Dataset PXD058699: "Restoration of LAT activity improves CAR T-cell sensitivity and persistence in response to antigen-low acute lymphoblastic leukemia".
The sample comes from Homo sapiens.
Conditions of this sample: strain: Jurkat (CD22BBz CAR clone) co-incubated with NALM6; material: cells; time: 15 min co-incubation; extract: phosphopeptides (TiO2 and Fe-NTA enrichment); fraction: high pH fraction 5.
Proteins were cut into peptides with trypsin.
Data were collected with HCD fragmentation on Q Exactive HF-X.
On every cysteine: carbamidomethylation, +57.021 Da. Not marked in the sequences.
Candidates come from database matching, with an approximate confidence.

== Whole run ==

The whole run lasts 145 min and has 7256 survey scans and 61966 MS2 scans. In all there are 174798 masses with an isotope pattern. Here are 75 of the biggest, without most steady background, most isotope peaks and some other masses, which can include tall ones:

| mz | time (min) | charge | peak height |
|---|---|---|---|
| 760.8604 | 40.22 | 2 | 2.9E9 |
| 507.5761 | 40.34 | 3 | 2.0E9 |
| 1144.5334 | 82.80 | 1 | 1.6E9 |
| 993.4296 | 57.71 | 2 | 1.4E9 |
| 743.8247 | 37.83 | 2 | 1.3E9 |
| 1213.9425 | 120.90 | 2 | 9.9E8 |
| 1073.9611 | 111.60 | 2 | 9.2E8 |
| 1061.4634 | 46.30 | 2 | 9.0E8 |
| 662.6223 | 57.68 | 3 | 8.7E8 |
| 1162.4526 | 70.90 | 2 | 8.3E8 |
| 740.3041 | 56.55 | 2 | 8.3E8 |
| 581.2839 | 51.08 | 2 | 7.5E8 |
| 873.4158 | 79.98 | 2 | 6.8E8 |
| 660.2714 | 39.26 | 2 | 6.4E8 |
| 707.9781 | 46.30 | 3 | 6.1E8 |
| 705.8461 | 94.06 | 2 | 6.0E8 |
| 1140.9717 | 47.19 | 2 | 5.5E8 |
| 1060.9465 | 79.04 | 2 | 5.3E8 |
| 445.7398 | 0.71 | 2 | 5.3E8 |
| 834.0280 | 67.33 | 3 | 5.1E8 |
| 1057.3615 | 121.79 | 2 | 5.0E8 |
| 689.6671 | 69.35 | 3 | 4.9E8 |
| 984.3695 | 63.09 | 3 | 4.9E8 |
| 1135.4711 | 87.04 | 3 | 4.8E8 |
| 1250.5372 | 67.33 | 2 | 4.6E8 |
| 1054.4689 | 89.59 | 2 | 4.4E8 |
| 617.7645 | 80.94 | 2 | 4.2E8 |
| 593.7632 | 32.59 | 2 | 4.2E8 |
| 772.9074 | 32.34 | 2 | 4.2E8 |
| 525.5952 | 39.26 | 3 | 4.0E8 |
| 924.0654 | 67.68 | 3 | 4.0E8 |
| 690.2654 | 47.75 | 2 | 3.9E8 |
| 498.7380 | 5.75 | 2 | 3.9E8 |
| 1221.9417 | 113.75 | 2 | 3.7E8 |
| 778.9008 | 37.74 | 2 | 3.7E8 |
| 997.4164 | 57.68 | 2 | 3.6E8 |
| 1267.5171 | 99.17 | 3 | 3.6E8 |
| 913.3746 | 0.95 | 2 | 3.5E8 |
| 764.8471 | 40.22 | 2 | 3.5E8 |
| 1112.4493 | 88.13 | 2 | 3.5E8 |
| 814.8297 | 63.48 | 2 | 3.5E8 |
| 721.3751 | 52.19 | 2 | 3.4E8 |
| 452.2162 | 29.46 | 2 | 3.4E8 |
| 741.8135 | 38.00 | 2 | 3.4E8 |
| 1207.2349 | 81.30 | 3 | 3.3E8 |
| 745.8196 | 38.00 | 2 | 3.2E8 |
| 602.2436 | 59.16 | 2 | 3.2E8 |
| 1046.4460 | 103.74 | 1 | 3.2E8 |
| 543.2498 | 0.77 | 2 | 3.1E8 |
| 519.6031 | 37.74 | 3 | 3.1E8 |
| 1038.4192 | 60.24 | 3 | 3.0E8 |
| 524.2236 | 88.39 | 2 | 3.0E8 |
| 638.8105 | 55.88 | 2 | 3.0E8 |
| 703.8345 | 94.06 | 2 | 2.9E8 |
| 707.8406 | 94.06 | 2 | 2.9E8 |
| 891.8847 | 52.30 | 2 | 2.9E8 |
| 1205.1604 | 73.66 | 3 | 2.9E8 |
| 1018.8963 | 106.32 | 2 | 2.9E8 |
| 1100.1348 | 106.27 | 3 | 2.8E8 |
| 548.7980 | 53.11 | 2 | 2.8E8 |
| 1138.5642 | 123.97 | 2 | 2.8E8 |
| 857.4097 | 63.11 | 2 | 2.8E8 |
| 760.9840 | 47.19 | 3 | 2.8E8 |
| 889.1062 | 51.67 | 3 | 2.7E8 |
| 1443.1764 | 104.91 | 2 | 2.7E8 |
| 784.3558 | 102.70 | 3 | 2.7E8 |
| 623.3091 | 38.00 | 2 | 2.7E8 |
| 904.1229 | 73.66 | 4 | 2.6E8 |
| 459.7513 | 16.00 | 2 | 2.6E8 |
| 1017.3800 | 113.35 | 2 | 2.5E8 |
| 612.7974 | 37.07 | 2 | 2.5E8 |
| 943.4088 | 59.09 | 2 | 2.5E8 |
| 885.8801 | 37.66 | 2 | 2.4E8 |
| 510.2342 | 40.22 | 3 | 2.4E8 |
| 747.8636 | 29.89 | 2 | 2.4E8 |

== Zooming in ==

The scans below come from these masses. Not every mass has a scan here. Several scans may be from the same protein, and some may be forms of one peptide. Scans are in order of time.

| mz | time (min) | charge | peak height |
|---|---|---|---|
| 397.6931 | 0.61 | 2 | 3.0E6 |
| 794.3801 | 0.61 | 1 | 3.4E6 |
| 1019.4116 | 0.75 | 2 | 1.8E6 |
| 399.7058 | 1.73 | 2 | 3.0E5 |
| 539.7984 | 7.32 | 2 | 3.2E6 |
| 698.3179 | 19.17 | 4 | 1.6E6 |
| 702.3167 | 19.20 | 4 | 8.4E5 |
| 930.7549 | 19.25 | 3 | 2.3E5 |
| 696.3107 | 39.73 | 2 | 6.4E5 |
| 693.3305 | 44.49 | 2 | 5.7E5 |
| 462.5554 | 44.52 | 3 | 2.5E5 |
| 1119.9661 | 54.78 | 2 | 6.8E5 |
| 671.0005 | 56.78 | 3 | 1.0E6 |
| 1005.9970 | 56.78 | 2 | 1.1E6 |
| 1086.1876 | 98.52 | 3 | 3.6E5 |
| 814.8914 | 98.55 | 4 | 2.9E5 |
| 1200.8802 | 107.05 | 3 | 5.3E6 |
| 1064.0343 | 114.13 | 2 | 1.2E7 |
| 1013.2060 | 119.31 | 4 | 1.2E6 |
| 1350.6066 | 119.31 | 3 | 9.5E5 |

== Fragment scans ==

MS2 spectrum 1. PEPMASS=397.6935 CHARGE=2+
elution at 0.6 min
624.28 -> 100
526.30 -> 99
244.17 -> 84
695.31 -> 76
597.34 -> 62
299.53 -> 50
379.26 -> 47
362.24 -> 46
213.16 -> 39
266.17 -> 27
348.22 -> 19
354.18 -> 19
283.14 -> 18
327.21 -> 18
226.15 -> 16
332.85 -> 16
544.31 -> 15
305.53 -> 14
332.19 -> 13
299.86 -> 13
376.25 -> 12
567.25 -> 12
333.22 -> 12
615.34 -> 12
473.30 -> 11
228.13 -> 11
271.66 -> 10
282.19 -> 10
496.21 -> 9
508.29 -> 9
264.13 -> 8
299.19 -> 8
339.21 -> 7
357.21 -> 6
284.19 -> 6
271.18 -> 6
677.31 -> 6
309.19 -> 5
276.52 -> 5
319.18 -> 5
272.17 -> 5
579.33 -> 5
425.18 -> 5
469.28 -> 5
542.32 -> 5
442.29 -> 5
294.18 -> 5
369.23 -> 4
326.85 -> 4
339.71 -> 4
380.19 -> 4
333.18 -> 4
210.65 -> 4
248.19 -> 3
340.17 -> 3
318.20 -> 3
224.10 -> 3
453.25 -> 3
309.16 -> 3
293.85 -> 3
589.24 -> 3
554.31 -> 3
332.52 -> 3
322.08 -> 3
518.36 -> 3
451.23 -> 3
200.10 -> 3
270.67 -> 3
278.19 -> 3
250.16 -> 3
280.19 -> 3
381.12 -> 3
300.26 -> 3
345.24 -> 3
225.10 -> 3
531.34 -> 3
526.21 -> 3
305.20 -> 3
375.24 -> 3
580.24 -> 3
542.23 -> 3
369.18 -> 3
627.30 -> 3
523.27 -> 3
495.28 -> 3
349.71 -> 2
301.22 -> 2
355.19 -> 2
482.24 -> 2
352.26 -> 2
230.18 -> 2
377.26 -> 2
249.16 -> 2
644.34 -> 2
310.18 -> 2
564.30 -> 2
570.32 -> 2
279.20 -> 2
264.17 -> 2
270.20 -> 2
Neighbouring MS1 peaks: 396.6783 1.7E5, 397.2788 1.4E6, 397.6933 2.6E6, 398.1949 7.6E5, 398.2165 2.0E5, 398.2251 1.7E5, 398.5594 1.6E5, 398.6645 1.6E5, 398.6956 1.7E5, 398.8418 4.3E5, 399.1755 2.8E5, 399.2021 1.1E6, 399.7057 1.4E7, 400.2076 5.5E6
Sequence: VAGAAT(ph)PK
Estimated probability: 99%
Assigned peaks: 244.17 [y(2)], 425.18 [y(3)], 496.21 [y(4)], 567.25 [y(5)], 624.28 [y(6)], 695.31 [y(7)], 228.13 [b(3)], 226.15 [y(2)-18], 469.28 [y(5)-98], 526.30 [y(6)-98], 597.34 [y(7)-98], 677.31 [y(7)-18], 453.25 [b(6)-98], 200.10 [int(AGA)], 381.12 [int(GAAT(ph))]

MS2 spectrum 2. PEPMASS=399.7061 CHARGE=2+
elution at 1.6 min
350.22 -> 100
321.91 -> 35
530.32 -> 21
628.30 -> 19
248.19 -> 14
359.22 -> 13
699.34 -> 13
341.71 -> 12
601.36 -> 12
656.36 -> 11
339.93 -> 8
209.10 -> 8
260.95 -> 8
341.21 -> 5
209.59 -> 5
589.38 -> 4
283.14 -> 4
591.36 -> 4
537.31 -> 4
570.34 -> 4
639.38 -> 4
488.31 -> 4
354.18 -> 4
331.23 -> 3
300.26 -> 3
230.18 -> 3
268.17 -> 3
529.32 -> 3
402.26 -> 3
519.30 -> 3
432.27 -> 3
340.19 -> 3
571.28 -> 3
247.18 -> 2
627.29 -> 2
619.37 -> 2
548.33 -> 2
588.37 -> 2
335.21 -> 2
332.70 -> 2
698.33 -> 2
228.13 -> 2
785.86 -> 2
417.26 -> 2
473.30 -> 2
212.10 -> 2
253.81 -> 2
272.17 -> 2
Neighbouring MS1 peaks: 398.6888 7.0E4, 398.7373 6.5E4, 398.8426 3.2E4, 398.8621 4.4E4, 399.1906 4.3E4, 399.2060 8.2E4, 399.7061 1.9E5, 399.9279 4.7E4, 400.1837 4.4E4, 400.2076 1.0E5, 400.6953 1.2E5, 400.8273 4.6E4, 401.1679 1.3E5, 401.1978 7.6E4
Against scan 1, the neutral mass is about 4.03 Da heavier. The peaks in common include that scan's b(3). Moved by the same mass: scan 1's y(2) to 248.19, y(5) to 571.28, y(6) to 628.30, y(7) to 699.34.
Sequence: VAGAAT(ph)PK(+4)
Estimated probability: 99%
Assigned peaks: 248.19 [y(2)], 571.28 [y(5)], 628.30 [y(6)], 699.34 [y(7)], 228.13 [b(3)], 230.18 [y(2)-18], 331.23 [y(3)-98], 402.26 [y(4)-98], 473.30 [y(5)-98], 530.32 [y(6)-98], 601.36 [y(7)-98]

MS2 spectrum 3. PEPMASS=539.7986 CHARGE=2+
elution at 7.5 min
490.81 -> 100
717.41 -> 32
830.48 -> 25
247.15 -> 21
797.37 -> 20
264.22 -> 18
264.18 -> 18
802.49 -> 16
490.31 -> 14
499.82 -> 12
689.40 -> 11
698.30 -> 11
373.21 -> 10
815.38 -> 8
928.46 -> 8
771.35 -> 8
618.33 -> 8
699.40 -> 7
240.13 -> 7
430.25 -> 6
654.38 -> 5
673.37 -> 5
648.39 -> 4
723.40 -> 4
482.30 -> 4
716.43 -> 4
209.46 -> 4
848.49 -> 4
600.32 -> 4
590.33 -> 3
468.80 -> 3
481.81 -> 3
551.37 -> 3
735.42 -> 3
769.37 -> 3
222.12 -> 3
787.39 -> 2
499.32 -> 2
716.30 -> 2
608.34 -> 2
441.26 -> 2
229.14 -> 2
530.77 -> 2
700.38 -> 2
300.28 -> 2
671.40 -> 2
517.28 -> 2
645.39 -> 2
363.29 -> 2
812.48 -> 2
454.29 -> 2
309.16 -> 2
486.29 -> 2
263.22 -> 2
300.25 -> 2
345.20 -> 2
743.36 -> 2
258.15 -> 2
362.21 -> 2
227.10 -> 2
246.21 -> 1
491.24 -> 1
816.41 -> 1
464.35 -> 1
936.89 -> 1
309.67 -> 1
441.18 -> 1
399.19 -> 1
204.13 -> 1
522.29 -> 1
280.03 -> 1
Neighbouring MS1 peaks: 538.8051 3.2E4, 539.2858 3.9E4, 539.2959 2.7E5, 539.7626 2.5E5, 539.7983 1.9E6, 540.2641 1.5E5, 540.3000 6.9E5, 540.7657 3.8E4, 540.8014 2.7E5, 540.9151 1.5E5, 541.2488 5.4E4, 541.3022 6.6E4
Sequence: TR(+6)PS(ph)STVIK(+4)
Estimated probability: 95%
Assigned peaks: 264.22 [y(2)], 363.29 [y(3)], 551.37 [y(5)], 264.18 [b(2)], 815.38 [b(7)], 928.46 [b(8)], 246.21 [y(2)-18], 247.15 [b(2)-17], 430.25 [b(4)-98], 517.28 [b(5)-98], 618.33 [b(6)-98], 698.30 [b(6)-18], 309.67 [b(6)-98^2], 717.41 [b(7)-98], 797.37 [b(7)-18], 399.19 [b(7)-18^2], 830.48 [b(8)-98], 787.39 [a(7)], 490.81 [prec-98^2]

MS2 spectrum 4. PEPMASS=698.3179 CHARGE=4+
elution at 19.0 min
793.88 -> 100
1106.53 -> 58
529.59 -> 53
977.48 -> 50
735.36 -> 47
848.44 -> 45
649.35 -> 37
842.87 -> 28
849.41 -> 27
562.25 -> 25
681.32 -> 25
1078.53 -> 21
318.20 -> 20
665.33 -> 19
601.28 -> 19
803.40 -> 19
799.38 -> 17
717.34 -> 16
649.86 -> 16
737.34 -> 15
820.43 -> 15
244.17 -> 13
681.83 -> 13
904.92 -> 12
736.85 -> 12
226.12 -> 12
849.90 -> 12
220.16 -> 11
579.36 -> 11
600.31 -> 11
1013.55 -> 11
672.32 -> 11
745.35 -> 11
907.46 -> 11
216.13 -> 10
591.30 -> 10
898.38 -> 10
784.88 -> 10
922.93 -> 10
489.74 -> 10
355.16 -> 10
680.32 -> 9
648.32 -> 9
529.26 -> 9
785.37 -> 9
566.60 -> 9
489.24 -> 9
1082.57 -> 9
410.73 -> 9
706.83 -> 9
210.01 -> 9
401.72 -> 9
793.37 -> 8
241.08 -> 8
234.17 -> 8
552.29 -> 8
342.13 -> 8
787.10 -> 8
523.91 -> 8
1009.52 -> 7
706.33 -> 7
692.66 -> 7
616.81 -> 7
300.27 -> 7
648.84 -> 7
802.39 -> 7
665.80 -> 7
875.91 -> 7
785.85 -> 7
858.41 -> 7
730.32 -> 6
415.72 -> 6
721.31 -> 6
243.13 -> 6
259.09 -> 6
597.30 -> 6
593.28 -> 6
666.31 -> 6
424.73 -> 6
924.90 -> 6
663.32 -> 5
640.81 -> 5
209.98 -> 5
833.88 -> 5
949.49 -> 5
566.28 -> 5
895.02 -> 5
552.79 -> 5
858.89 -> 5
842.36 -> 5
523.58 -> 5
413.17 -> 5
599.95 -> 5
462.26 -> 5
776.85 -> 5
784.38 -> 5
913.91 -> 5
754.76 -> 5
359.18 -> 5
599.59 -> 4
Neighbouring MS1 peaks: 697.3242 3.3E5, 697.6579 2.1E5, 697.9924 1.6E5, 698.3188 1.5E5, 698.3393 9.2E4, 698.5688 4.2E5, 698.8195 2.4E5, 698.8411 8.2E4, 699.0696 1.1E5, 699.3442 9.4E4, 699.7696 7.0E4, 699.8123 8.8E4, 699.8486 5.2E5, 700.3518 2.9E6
Sequence: AR(+6)PMEGSLEEPQETSHSGS(ph)DK(+4)EHR(+6)
Estimated probability: 65%
Lower-ranked matches: AR(+6)PMEGSLEEPQETSHS(ph)GSDK(+4)EHR(+6), 20%; AR(+6)PMEGSLEEPQETS(ph)HSGSDK(+4)EHR(+6), 15%
Assigned peaks under the best match: 318.20 [y(2)], 579.36 [y(4)], 665.80 [y(11)^2], 730.32 [y(12)^2], 842.87 [y(14)^2], 562.25 [y(14)^3], 234.17 [b(2)], 462.26 [b(4)], 591.30 [b(5)], 648.32 [b(6)], 735.36 [b(7)], 848.44 [b(8)], 424.73 [b(8)^2], 977.48 [b(9)], 489.24 [b(9)^2], 1106.53 [b(10)], 820.43 [y(7)-98], 907.46 [y(8)-98], 566.28 [y(10)-98^2], 616.81 [y(11)-98^2], 721.31 [y(12)-18^2], 745.35 [y(13)-98^2], 793.88 [y(14)-98^2], 858.41 [y(15)-98^2], 898.38 [y(15)-18^2], 922.93 [y(16)-98^2], 717.34 [b(7)-18], 359.18 [b(7)-18^2], 415.72 [b(8)-18^2], 949.49 [a(9)], 1078.53 [a(10)], 226.12 [int(PQ)], 241.08 [int(EE-18)], 243.13 [int(LE)], 259.09 [int(EE)], 355.16 [int(EPQ)], 489.74 [b(9)^2 M+1]

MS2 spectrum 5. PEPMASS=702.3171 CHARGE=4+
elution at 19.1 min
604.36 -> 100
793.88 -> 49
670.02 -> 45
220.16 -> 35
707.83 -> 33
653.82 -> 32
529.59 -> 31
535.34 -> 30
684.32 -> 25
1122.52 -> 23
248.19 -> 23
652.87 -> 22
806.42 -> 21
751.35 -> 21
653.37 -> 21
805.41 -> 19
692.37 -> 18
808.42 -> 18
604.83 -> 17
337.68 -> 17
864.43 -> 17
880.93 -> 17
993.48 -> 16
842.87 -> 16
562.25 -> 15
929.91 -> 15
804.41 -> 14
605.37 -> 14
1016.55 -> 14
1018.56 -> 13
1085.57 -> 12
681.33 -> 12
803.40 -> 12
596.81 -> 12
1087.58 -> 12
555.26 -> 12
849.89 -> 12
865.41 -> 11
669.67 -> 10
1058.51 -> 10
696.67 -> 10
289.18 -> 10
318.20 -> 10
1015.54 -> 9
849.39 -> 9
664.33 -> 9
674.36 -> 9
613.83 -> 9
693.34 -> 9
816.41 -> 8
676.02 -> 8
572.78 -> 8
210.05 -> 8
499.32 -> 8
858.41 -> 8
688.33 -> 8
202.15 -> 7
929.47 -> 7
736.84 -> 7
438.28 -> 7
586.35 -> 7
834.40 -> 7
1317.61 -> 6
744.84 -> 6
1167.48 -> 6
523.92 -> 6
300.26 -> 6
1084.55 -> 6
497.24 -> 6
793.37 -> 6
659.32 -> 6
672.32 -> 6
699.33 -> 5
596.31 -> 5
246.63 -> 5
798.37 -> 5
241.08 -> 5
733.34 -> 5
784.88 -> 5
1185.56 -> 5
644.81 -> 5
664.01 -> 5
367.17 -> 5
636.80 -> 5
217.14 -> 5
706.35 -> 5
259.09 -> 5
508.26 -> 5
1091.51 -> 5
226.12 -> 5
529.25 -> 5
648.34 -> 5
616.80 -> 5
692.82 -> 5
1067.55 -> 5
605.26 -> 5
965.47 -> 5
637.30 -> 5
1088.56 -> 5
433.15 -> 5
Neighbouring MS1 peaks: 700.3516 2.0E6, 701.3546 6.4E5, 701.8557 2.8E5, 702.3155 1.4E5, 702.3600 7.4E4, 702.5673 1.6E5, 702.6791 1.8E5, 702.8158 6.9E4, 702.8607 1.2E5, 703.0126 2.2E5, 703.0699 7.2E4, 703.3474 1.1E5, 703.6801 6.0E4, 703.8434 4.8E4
Sequence: AR(+6)PM(ox)EGSLEEPQETS(ph)HSGSDK(+4)EHR(+6)
Estimated probability: 30%
Lower-ranked matches: AR(+6)PM(ox)EGSLEEPQETSHS(ph)GSDK(+4)EHR(+6), 20%; AR(+6)PM(ox)EGSLEEPQET(ph)SHSGSDK(+4)EHR(+6), 20%; AR(+6)PM(ox)EGSLEEPQETSHSGS(ph)DK(+4)EHR(+6), 15%
Assigned peaks under the best match: 318.20 [y(2)], 842.87 [y(14)^2], 562.25 [y(14)^3], 605.26 [y(15)^3], 664.33 [b(6)], 751.35 [b(7)], 864.43 [b(8)], 993.48 [b(9)], 497.24 [b(9)^2], 1122.52 [b(10)], 616.80 [y(11)-98^2], 681.33 [y(12)-98^2], 793.88 [y(14)-98^2], 858.41 [y(15)-98^2], 217.14 [b(2)-17], 733.34 [b(7)-18], 367.17 [b(7)-18^2], 929.47 [b(9)-64]

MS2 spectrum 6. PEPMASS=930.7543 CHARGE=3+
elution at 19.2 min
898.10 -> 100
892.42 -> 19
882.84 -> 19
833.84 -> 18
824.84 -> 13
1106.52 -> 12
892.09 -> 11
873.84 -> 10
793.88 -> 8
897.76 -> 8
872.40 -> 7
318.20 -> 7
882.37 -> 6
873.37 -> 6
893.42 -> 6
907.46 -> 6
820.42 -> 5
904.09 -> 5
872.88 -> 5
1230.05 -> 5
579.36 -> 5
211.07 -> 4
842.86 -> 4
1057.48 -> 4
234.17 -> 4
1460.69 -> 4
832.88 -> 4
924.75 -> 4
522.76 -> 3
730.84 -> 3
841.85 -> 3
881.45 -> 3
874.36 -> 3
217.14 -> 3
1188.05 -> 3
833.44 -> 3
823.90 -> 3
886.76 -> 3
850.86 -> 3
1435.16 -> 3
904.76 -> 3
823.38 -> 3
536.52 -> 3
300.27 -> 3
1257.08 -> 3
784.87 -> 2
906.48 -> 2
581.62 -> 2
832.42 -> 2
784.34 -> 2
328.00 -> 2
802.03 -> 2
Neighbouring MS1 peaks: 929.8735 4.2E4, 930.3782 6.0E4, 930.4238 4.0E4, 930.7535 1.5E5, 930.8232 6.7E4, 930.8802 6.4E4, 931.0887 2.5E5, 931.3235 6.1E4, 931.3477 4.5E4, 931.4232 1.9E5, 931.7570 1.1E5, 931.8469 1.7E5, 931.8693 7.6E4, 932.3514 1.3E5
Sequence: AR(+6)PMEGSLEEPQETSHSGS(ph)DK(+4)EHR(+6)
Estimated probability: 65%
Lower-ranked matches: AR(+6)PMEGSLEEPQETSHS(ph)GSDK(+4)EHR(+6), 20%
Assigned peaks under the best match: 318.20 [y(2)], 579.36 [y(4)], 842.86 [y(14)^2], 234.17 [b(2)], 1106.52 [b(10)], 1460.69 [b(13)], 730.84 [b(13)^2], 893.42 [b(16)^2], 820.42 [y(7)-98], 907.46 [y(8)-98], 522.76 [y(9)-98^2], 793.88 [y(14)-98^2], 1230.05 [y(22)-98^2], 217.14 [b(2)-17], 1057.48 [b(20)-98^2], 1188.05 [b(22)-98^2], 898.10 [prec-98^3], 924.75 [prec-18^3]

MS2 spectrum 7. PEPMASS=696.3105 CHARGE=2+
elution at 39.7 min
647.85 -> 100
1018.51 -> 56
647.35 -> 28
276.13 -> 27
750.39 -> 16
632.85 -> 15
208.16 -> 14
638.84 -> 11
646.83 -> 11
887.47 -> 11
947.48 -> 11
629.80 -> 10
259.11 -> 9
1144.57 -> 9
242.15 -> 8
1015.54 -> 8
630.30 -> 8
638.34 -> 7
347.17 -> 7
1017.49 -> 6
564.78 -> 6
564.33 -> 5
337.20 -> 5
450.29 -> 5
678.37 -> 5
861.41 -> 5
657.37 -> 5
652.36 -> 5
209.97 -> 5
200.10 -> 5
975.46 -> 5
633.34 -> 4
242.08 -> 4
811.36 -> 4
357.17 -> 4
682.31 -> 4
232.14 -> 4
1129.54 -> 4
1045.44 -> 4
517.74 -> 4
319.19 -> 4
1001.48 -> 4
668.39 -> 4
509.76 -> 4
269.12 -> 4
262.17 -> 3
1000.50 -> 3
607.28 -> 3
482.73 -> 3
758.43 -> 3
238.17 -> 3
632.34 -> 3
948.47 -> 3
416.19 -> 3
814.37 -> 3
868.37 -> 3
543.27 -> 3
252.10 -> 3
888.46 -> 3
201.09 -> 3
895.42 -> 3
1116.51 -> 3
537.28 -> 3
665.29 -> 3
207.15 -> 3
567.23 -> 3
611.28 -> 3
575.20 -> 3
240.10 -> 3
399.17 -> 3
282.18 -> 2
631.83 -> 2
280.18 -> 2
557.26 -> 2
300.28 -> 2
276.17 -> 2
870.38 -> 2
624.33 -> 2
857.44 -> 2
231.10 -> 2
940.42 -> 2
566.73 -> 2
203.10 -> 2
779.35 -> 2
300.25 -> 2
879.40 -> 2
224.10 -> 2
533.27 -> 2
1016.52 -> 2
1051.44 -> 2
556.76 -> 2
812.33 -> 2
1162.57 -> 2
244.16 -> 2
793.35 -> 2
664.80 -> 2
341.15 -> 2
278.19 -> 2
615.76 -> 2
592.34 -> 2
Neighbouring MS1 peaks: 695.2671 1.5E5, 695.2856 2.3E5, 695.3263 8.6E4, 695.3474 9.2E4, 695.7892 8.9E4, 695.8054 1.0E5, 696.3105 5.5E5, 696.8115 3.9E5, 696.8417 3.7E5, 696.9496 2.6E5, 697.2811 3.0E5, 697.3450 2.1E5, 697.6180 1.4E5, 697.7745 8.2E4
Sequence: FQAS(ph)QGENLEGK(+4)
Estimated probability: 99%
Assigned peaks: 208.16 [y(2)], 337.20 [y(3)], 450.29 [y(4)], 564.33 [y(5)], 750.39 [y(7)], 1045.44 [y(9)], 276.13 [b(2)], 347.17 [b(3)], 319.19 [y(3)-18], 861.41 [y(8)-17], 947.48 [y(9)-98], 1018.51 [y(10)-98], 509.76 [y(10)-98^2], 259.11 [b(2)-17], 416.19 [b(4)-98], 357.17 [int(ENL)]

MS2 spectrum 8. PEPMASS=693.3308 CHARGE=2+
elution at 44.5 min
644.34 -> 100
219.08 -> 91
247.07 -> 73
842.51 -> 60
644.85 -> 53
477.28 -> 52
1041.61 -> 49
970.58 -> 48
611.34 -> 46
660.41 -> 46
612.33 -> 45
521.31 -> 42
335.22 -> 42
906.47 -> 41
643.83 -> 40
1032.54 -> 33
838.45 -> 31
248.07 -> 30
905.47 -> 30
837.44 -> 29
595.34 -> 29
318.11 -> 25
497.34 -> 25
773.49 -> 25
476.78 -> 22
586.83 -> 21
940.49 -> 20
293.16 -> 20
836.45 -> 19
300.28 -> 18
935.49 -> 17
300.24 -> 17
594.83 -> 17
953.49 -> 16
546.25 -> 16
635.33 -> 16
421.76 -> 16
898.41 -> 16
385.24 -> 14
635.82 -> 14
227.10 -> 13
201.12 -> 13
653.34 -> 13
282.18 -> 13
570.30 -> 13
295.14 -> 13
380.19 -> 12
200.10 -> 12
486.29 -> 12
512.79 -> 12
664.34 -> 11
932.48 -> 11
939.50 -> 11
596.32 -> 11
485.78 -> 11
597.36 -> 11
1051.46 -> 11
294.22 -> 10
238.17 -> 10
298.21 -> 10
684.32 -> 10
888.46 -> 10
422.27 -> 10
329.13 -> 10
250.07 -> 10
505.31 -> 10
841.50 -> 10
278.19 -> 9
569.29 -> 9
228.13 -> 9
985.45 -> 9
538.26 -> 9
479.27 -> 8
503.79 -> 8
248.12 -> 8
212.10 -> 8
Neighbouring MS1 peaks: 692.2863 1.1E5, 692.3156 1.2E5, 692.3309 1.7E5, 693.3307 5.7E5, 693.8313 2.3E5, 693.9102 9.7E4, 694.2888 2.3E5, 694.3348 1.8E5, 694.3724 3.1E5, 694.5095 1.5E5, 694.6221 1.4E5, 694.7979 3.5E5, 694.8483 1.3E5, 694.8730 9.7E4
Sequence: DMAQS(ph)IYR(+6)PSK(+4)
Estimated probability: 99%
Assigned peaks: 238.17 [y(2)], 335.22 [y(3)], 497.34 [y(4)], 660.41 [y(5)], 773.49 [y(6)], 940.49 [y(7)], 570.30 [y(9)^2], 635.82 [y(10)^2], 247.07 [b(2)], 318.11 [b(3)], 842.51 [y(7)-98], 421.76 [y(7)-98^2], 970.58 [y(8)-98], 485.78 [y(8)-98^2], 1041.61 [y(9)-98], 521.31 [y(9)-98^2], 586.83 [y(10)-98^2], 569.29 [b(10)-98^2], 219.08 [a(2)], 644.34 [prec-98^2], 684.32 [prec-18^2], 200.10 [int(AQ)]

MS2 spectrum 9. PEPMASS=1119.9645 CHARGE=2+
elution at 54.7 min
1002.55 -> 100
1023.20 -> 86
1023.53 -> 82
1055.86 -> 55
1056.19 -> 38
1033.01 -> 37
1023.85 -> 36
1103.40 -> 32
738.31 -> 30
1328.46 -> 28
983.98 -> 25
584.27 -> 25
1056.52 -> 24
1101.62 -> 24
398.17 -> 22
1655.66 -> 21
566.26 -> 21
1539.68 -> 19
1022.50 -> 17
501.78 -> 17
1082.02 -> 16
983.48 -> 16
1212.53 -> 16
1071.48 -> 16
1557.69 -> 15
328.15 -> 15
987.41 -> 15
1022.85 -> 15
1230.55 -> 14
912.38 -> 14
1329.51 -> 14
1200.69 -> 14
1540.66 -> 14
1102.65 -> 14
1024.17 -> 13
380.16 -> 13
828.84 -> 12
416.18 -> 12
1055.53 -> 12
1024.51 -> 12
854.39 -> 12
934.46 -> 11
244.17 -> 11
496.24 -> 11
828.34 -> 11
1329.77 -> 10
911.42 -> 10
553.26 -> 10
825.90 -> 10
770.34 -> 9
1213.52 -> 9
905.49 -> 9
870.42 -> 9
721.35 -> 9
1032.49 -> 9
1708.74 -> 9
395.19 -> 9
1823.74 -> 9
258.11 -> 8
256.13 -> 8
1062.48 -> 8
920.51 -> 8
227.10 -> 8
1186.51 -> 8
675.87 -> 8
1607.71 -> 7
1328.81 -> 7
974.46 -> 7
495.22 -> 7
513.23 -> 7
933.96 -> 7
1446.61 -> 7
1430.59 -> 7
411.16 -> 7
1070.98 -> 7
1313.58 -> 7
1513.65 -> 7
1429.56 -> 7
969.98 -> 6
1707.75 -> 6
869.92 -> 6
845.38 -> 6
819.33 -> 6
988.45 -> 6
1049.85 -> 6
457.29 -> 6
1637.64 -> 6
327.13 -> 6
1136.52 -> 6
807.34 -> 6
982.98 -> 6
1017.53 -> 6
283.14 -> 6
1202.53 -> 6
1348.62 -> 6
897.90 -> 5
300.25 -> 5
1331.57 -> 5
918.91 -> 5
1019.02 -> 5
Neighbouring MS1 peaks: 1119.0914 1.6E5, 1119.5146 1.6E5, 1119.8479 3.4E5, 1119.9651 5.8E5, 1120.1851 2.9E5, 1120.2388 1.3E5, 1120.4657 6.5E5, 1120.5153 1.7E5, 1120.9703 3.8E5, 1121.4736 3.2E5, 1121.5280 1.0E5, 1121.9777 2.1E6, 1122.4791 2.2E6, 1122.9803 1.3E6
Sequence: EGAASPAPETPQPTS(ph)PETS(ph)PK
Estimated probability: 95%
Assigned peaks: 244.17 [y(2)], 411.16 [y(3)], 738.31 [y(6)], 1103.40 [y(9)], 1429.56 [y(12)], 1655.66 [y(14)], 828.34 [y(14)^2], 1823.74 [y(16)], 912.38 [y(16)^2], 258.11 [b(3)], 416.18 [b(5)], 513.23 [b(6)], 584.27 [b(7)], 911.42 [b(10)], 1136.52 [b(12)], 807.34 [y(7)-98], 1230.55 [y(11)-98], 1557.69 [y(14)-98], 1637.64 [y(14)-18], 819.33 [y(14)-18^2], 398.17 [b(5)-18], 495.22 [b(6)-18], 566.26 [b(7)-18], 1070.98 [prec-98^2], 256.13 [int(ASP)], 328.15 [int(PET)], 395.19 [int(PAPE)], 496.24 [int(PAPET)], 553.26 [int(PETPQ)], 828.84 [y(14)^2 M+1], 1071.48 [prec-98^2 M+1]

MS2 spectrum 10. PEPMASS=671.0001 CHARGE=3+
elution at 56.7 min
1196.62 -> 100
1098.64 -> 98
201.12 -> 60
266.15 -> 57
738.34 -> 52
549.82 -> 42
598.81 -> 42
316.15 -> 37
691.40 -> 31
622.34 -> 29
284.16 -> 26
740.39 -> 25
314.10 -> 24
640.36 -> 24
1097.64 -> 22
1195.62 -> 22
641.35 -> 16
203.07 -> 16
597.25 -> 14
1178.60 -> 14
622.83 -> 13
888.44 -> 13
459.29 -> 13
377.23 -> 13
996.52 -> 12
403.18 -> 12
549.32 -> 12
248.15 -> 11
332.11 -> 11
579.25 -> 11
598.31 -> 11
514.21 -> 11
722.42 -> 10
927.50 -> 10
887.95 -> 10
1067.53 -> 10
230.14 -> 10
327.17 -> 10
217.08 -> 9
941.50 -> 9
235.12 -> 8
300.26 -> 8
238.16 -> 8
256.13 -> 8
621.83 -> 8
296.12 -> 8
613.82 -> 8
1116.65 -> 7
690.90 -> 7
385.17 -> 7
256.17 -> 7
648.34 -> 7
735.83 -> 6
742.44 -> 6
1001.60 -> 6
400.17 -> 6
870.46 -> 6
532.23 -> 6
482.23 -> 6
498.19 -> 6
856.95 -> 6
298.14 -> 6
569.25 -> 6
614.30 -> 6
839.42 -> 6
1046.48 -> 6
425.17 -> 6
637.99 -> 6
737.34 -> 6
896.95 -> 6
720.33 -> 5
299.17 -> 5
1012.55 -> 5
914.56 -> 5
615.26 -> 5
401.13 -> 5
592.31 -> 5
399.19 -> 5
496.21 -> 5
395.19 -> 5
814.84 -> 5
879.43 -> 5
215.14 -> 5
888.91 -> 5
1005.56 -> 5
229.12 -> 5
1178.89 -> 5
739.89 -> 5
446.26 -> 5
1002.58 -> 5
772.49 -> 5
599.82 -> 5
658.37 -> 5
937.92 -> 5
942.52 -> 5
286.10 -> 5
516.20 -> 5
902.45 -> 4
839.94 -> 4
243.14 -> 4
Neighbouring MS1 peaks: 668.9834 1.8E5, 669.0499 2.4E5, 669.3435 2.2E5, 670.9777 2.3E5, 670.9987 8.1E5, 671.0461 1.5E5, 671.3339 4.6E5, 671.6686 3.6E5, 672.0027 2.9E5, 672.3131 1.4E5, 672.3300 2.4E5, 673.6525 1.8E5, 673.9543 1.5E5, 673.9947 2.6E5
Sequence: SLDSEPSVPSAAK(+4)PPS(ph)PEK(+4)
Estimated probability: 99%
Assigned peaks: 377.23 [y(3)], 738.34 [y(6)], 870.46 [y(7)], 941.50 [y(8)], 1196.62 [y(11)], 598.81 [y(11)^2], 648.34 [y(12)^2], 740.39 [y(14)^2], 201.12 [b(2)], 316.15 [b(3)], 403.18 [b(4)], 446.26 [y(4)-98], 640.36 [y(6)-98], 720.33 [y(6)-18], 772.49 [y(7)-98], 914.56 [y(9)-98], 1098.64 [y(11)-98], 1178.60 [y(11)-18], 549.82 [y(11)-98^2], 691.40 [y(14)-98^2], 839.42 [y(16)-18^2], 856.95 [y(17)-98^2], 298.14 [b(3)-18], 385.17 [b(4)-18], 514.21 [b(5)-18], 203.07 [int(DS)], 217.08 [int(SE)], 229.12 [int(LD)], 256.13 [int(PSA)], 266.15 [int(PSV-18)], 284.16 [int(PSV)], 314.10 [int(DSE-18)], 327.17 [int(PSAA)], 332.11 [int(DSE)], 459.29 [int(PSAAK(+4))]

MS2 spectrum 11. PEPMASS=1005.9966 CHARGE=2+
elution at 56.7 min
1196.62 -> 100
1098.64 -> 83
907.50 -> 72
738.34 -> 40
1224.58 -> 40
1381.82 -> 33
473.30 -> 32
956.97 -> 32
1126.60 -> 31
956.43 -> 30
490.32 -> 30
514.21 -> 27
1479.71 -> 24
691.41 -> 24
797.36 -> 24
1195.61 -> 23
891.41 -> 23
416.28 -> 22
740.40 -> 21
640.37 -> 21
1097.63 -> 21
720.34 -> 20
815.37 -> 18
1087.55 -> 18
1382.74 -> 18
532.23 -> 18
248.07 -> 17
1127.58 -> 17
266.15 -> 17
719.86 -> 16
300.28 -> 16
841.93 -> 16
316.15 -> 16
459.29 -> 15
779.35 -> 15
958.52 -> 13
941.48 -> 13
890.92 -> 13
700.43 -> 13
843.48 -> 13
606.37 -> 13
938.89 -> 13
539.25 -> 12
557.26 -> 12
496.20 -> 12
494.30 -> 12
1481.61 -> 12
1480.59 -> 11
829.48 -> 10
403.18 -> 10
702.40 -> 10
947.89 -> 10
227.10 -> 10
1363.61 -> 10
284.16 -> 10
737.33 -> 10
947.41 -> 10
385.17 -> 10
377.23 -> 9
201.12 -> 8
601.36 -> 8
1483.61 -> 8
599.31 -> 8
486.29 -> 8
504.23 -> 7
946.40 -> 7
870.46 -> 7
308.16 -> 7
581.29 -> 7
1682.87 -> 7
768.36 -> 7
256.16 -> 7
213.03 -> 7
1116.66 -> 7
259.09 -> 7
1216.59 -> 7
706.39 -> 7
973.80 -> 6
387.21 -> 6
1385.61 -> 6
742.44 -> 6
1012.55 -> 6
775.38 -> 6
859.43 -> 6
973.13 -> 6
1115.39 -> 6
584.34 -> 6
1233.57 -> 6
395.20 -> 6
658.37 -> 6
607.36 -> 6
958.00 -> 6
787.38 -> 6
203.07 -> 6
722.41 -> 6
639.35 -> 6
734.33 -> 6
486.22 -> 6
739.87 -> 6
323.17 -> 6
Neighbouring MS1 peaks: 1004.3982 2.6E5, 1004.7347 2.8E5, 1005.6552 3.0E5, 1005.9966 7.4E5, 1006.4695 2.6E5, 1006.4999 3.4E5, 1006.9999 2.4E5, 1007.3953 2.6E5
The same neutral mass as scan 10, in a different charge state and at about the same time. Recurring here: scan 10's b(3), b(4), y(3), y(6), y(7), y(8), y(11) and y(14)^2.
Sequence: SLDSEPSVPSAAK(+4)PPS(ph)PEK(+4)
Estimated probability: 99%
Assigned peaks: 377.23 [y(3)], 738.34 [y(6)], 870.46 [y(7)], 941.48 [y(8)], 1012.55 [y(9)], 1196.62 [y(11)], 740.40 [y(14)^2], 201.12 [b(2)], 316.15 [b(3)], 403.18 [b(4)], 532.23 [b(5)], 815.37 [b(8)], 640.37 [y(6)-98], 1098.64 [y(11)-98], 691.41 [y(14)-98^2], 385.17 [b(4)-18], 514.21 [b(5)-18], 797.36 [b(8)-18], 504.23 [a(5)], 787.38 [a(8)], 266.15 [int(PSV-18)], 284.16 [int(PSV)], 459.29 [int(PSAAK(+4))]

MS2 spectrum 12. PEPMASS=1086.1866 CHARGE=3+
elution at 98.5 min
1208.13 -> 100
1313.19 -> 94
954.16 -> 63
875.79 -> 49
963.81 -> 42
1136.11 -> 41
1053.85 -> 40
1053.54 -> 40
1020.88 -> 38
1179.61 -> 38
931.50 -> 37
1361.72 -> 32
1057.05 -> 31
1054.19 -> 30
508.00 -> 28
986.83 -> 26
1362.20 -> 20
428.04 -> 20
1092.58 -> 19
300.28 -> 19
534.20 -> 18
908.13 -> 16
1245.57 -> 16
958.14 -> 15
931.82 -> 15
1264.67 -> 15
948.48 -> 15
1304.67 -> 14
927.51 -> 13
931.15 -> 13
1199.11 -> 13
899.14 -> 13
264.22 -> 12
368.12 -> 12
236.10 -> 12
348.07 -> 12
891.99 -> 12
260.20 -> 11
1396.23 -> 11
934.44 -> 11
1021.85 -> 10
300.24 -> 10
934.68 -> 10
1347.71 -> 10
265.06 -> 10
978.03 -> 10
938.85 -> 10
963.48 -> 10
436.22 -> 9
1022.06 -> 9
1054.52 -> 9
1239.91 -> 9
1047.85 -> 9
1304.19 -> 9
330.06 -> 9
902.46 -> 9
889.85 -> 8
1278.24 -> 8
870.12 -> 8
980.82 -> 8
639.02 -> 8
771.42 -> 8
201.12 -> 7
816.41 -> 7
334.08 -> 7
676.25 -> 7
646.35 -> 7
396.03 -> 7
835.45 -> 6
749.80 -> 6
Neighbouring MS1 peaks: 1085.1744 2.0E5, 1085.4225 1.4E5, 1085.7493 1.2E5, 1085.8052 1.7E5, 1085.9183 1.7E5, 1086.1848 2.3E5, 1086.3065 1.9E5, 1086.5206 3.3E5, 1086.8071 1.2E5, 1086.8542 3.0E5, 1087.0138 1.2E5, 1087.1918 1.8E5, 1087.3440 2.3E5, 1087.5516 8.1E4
Sequence: SLS(ph)PS(ph)PLGSSAASTALER(+6)PSFLSQTGHGVSR(+6)
Estimated probability: 85%
Assigned peaks: 835.45 [y(15)^2], 891.99 [y(16)^2], 927.51 [y(17)^2], 978.03 [y(18)^2], 1057.05 [y(20)^2], 1092.58 [y(21)^2], 1136.11 [y(22)^2], 1179.61 [y(23)^2], 1208.13 [y(24)^2], 1264.67 [y(25)^2], 1313.19 [y(26)^2], 963.81 [y(28)^3], 201.12 [b(2)], 368.12 [b(3)], 1199.11 [y(24)-18^2], 1304.19 [y(26)-18^2], 1304.67 [y(26)-17^2], 1347.71 [y(27)-98^2], 1396.23 [y(28)-98^2], 534.20 [b(5)-98], 1053.54 [prec-98^3]

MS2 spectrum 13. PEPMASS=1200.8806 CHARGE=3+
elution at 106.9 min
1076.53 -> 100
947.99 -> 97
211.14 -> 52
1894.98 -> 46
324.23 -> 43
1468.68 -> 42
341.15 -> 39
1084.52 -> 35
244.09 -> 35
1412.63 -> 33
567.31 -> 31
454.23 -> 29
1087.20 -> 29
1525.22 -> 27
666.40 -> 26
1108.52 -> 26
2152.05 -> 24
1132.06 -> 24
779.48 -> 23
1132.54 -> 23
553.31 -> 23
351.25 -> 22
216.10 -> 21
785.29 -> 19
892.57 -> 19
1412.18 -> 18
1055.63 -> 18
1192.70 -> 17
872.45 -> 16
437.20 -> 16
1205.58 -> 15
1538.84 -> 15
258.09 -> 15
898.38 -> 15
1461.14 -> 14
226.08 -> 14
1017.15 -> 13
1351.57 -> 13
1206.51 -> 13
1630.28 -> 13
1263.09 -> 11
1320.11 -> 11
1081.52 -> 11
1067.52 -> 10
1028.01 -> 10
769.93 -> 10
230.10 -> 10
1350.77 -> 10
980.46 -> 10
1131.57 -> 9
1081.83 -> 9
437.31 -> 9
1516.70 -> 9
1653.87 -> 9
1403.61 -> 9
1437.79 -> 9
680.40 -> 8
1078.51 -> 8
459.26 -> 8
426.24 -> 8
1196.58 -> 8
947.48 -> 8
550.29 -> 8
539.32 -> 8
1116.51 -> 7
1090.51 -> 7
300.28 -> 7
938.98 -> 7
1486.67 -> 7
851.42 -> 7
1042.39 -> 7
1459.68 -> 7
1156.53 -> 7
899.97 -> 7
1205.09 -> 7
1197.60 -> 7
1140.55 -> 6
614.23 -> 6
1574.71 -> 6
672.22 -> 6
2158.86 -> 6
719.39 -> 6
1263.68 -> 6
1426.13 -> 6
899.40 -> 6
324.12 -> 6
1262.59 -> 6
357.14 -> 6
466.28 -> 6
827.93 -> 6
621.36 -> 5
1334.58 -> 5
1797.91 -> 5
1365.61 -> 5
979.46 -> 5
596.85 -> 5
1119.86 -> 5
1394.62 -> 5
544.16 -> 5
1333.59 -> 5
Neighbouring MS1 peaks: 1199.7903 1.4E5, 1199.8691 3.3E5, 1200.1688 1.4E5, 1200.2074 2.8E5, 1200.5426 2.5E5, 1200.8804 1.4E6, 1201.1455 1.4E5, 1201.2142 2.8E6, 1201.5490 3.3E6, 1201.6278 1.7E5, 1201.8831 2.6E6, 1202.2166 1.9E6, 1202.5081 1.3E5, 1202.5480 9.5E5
Sequence: NEPIIIS(ph)DDDEQPCPGSDTSSAHYIILSDSLK(+4)
Estimated probability: 99%
Assigned peaks: 351.25 [y(3)], 466.28 [y(4)], 553.31 [y(5)], 666.40 [y(6)], 779.48 [y(7)], 892.57 [y(8)], 1055.63 [y(9)], 1192.70 [y(10)], 596.85 [y(10)^2], 1350.77 [y(12)], 1437.79 [y(13)], 719.39 [y(13)^2], 1538.84 [y(14)], 769.93 [y(14)^2], 1653.87 [y(15)], 1797.91 [y(17)], 1894.98 [y(18)], 947.99 [y(18)^2], 1028.01 [y(19)^2], 2152.05 [y(20)], 1076.53 [y(20)^2], 1205.09 [y(22)^2], 1262.59 [y(23)^2], 1320.11 [y(24)^2], 1461.14 [y(26)^2], 244.09 [b(2)], 341.15 [b(3)], 454.23 [b(4)], 567.31 [b(5)], 680.40 [b(6)], 938.98 [y(18)-18^2], 1067.52 [y(20)-18^2], 1131.57 [y(21)-18^2], 1132.06 [y(21)-17^2], 1196.58 [y(22)-17^2], 1468.68 [y(27)-98^2], 1525.22 [y(28)-98^2], 1630.28 [y(30)-98^2], 226.08 [b(2)-18], 324.12 [b(3)-17], 437.20 [b(4)-17], 550.29 [b(5)-17], 216.10 [a(2)], 426.24 [a(4)], 539.32 [a(5)], 211.14 [int(PI)], 230.10 [int(PC-28)], 258.09 [int(PC)], 324.23 [int(PII)], 357.14 [int(PGSD)], 437.31 [int(PIII)], 614.23 [int(PCPGSD)], 1205.58 [y(22)^2 M+1], 1263.09 [y(23)^2 M+1]

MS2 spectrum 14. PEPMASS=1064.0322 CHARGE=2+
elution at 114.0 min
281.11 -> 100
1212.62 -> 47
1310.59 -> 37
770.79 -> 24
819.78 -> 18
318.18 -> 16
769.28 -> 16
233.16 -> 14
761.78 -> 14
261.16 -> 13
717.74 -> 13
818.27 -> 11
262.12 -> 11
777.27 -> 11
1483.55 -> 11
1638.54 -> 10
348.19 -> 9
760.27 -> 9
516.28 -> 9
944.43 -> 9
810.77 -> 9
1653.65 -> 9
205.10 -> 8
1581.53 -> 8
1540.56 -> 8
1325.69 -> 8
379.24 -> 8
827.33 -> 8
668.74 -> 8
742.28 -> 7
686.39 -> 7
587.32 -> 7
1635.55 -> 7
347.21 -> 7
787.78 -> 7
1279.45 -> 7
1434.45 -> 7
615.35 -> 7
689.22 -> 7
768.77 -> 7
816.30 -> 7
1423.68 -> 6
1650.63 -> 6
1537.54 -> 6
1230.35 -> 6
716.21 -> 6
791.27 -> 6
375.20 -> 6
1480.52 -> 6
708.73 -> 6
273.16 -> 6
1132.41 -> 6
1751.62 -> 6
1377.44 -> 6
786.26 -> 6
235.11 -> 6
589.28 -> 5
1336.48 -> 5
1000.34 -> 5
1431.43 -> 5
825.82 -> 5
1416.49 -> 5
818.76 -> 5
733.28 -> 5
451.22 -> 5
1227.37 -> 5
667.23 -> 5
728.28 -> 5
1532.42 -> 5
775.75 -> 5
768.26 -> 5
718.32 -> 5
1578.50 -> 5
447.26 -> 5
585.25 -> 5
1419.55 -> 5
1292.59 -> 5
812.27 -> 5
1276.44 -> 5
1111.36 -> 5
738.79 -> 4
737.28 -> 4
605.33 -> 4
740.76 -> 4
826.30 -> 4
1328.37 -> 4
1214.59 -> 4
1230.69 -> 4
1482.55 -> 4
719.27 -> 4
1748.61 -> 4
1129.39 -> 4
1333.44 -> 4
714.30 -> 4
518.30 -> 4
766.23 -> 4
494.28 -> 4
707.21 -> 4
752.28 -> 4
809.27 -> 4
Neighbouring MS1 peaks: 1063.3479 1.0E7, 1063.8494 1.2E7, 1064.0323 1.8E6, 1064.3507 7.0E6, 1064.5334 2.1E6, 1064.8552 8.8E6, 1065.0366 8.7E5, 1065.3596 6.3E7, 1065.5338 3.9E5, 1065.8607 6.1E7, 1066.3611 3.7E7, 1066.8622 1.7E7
Sequence: SFLVASVLPGPDGNINS(ph)PTR(+6)
Estimated probability: 90%
Assigned peaks: 379.24 [y(3)], 944.43 [y(8)], 1310.59 [y(12)], 1423.68 [y(13)], 235.11 [b(2)], 348.19 [b(3)], 447.26 [b(4)], 518.30 [b(5)], 605.33 [b(6)], 1212.62 [y(12)-98], 1292.59 [y(12)-18], 1325.69 [y(13)-98], 587.32 [b(6)-18], 686.39 [b(7)-18]

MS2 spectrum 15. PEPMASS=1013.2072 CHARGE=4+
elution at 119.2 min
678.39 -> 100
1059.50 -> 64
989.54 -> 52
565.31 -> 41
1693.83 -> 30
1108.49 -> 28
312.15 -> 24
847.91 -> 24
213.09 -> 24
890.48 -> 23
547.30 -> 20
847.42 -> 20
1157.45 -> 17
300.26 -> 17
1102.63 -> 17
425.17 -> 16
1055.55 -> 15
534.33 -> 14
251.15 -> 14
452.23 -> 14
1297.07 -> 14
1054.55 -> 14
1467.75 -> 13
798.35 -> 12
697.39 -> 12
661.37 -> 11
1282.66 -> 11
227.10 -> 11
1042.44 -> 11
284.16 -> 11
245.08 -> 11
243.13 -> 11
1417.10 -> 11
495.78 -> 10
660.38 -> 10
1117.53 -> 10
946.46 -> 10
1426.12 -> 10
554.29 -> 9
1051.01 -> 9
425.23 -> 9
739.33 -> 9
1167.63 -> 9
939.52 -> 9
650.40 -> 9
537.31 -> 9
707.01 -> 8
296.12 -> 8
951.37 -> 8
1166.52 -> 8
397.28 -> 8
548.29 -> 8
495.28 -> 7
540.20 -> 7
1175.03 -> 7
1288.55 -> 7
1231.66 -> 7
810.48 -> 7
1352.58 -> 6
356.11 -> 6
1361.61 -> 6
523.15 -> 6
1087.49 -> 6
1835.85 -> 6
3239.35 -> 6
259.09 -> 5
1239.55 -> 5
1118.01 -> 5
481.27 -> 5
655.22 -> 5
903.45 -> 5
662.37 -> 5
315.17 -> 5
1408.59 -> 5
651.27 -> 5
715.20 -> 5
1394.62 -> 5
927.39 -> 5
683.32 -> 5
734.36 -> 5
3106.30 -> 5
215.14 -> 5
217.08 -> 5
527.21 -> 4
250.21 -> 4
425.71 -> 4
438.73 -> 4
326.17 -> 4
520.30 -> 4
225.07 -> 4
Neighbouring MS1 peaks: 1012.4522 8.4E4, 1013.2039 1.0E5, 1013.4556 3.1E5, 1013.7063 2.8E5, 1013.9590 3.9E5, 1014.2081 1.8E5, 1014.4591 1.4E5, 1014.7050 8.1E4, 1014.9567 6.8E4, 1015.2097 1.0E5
Sequence: LHNSIIPDVLEEDEDDPES(ph)EPEGQDIDELYHFVK(+4)
Estimated probability: 99%
Assigned peaks: 250.21 [y(2)], 397.28 [y(3)], 534.33 [y(4)], 697.39 [y(5)], 810.48 [y(6)], 939.52 [y(7)], 1054.55 [y(8)], 1167.63 [y(9)], 1282.66 [y(10)], 1467.75 [y(12)], 1693.83 [y(14)], 847.42 [y(14)^2], 1108.49 [y(18)^2], 739.33 [y(18)^3], 251.15 [b(2)], 452.23 [b(4)], 565.31 [b(5)], 678.39 [b(6)], 890.48 [b(8)], 989.54 [b(9)], 495.28 [b(9)^2], 1102.63 [b(10)], 1231.66 [b(11)], 946.46 [y(16)-98^2], 1059.50 [y(18)-98^2], 547.30 [b(5)-18], 660.38 [b(6)-18], 661.37 [b(6)-17], 650.40 [a(6)], 213.09 [int(PD)], 215.14 [int(LE-28)], 217.08 [int(ED-28)], 227.10 [int(PE)], 243.13 [int(LE)], 245.08 [int(ED)], 259.09 [int(EE)], 312.15 [int(PDV)], 315.17 [int(NSI)], 326.17 [int(IPD)], 527.21 [int(PEGQD)], 554.29 [int(PDVLE)], 683.32 [int(PDVLEE)], 1055.55 [y(8) M+1]

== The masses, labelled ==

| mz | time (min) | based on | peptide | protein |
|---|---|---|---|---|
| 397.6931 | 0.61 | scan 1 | VAGAAT(ph)PK | H1-3 |
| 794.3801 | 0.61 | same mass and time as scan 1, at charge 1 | VAGAAT(ph)PK | H1-3 |
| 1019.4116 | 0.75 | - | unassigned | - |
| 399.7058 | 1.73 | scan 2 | VAGAAT(ph)PK(+4) | H1-3 |
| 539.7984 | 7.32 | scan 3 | TR(+6)PS(ph)STVIK(+4) | HP1BP3 |
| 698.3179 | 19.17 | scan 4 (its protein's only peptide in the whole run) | AR(+6)PMEGSLEEPQETSHSGS(ph)DK(+4)EHR(+6) (site uncertain) | UPF3A (rests on one peptide) |
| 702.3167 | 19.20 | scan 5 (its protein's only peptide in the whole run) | AR(+6)PM(ox)EGSLEEPQETS(ph)HSGSDK(+4)EHR(+6) (site uncertain) | UPF3A (rests on one peptide) |
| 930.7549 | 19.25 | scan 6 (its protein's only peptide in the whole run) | AR(+6)PMEGSLEEPQETSHSGS(ph)DK(+4)EHR(+6) (site uncertain) | UPF3A (rests on one peptide) |
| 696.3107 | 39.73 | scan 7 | FQAS(ph)QGENLEGK(+4) | POGZ |
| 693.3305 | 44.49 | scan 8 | DMAQS(ph)IYR(+6)PSK(+4) | SNW1 |
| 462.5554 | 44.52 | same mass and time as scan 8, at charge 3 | DMAQS(ph)IYR(+6)PSK(+4) | SNW1 |
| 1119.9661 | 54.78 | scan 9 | EGAASPAPETPQPTS(ph)PETS(ph)PK | CCDC9 |
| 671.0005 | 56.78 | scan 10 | SLDSEPSVPSAAK(+4)PPS(ph)PEK(+4) | POGZ |
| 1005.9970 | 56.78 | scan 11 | SLDSEPSVPSAAK(+4)PPS(ph)PEK(+4) | POGZ |
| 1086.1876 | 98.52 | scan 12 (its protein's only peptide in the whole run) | SLS(ph)PS(ph)PLGSSAASTALER(+6)PSFLSQTGHGVSR(+6) | FCHO1 (rests on one peptide) |
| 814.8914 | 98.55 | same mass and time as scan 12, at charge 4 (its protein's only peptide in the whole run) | SLS(ph)PS(ph)PLGSSAASTALER(+6)PSFLSQTGHGVSR(+6) | FCHO1 (rests on one peptide) |
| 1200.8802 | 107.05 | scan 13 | NEPIIIS(ph)DDDEQPCPGSDTSSAHYIILSDSLK(+4) | SHPRH |
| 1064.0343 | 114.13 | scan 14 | SFLVASVLPGPDGNINS(ph)PTR(+6) | POGZ |
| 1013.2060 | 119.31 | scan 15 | LHNSIIPDVLEEDEDDPES(ph)EPEGQDIDELYHFVK(+4) | SHPRH |
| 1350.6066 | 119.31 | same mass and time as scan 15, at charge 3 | LHNSIIPDVLEEDEDDPES(ph)EPEGQDIDELYHFVK(+4) | SHPRH |

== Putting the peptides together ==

- Scans 7, 10, 11 and 14: 3 peptides of Pogo transposable element with ZNF domain (POGZ, Q7Z3K3). These scans cover residues 410-428, 1010-1021 and 1322-1341 of its 1410 residues.
- Scans 13 and 15: 2 peptides of E3 ubiquitin-protein ligase SHPRH (SHPRH, Q149N8). These scans cover residues 31-62 and 248-281 of its 1683 residues.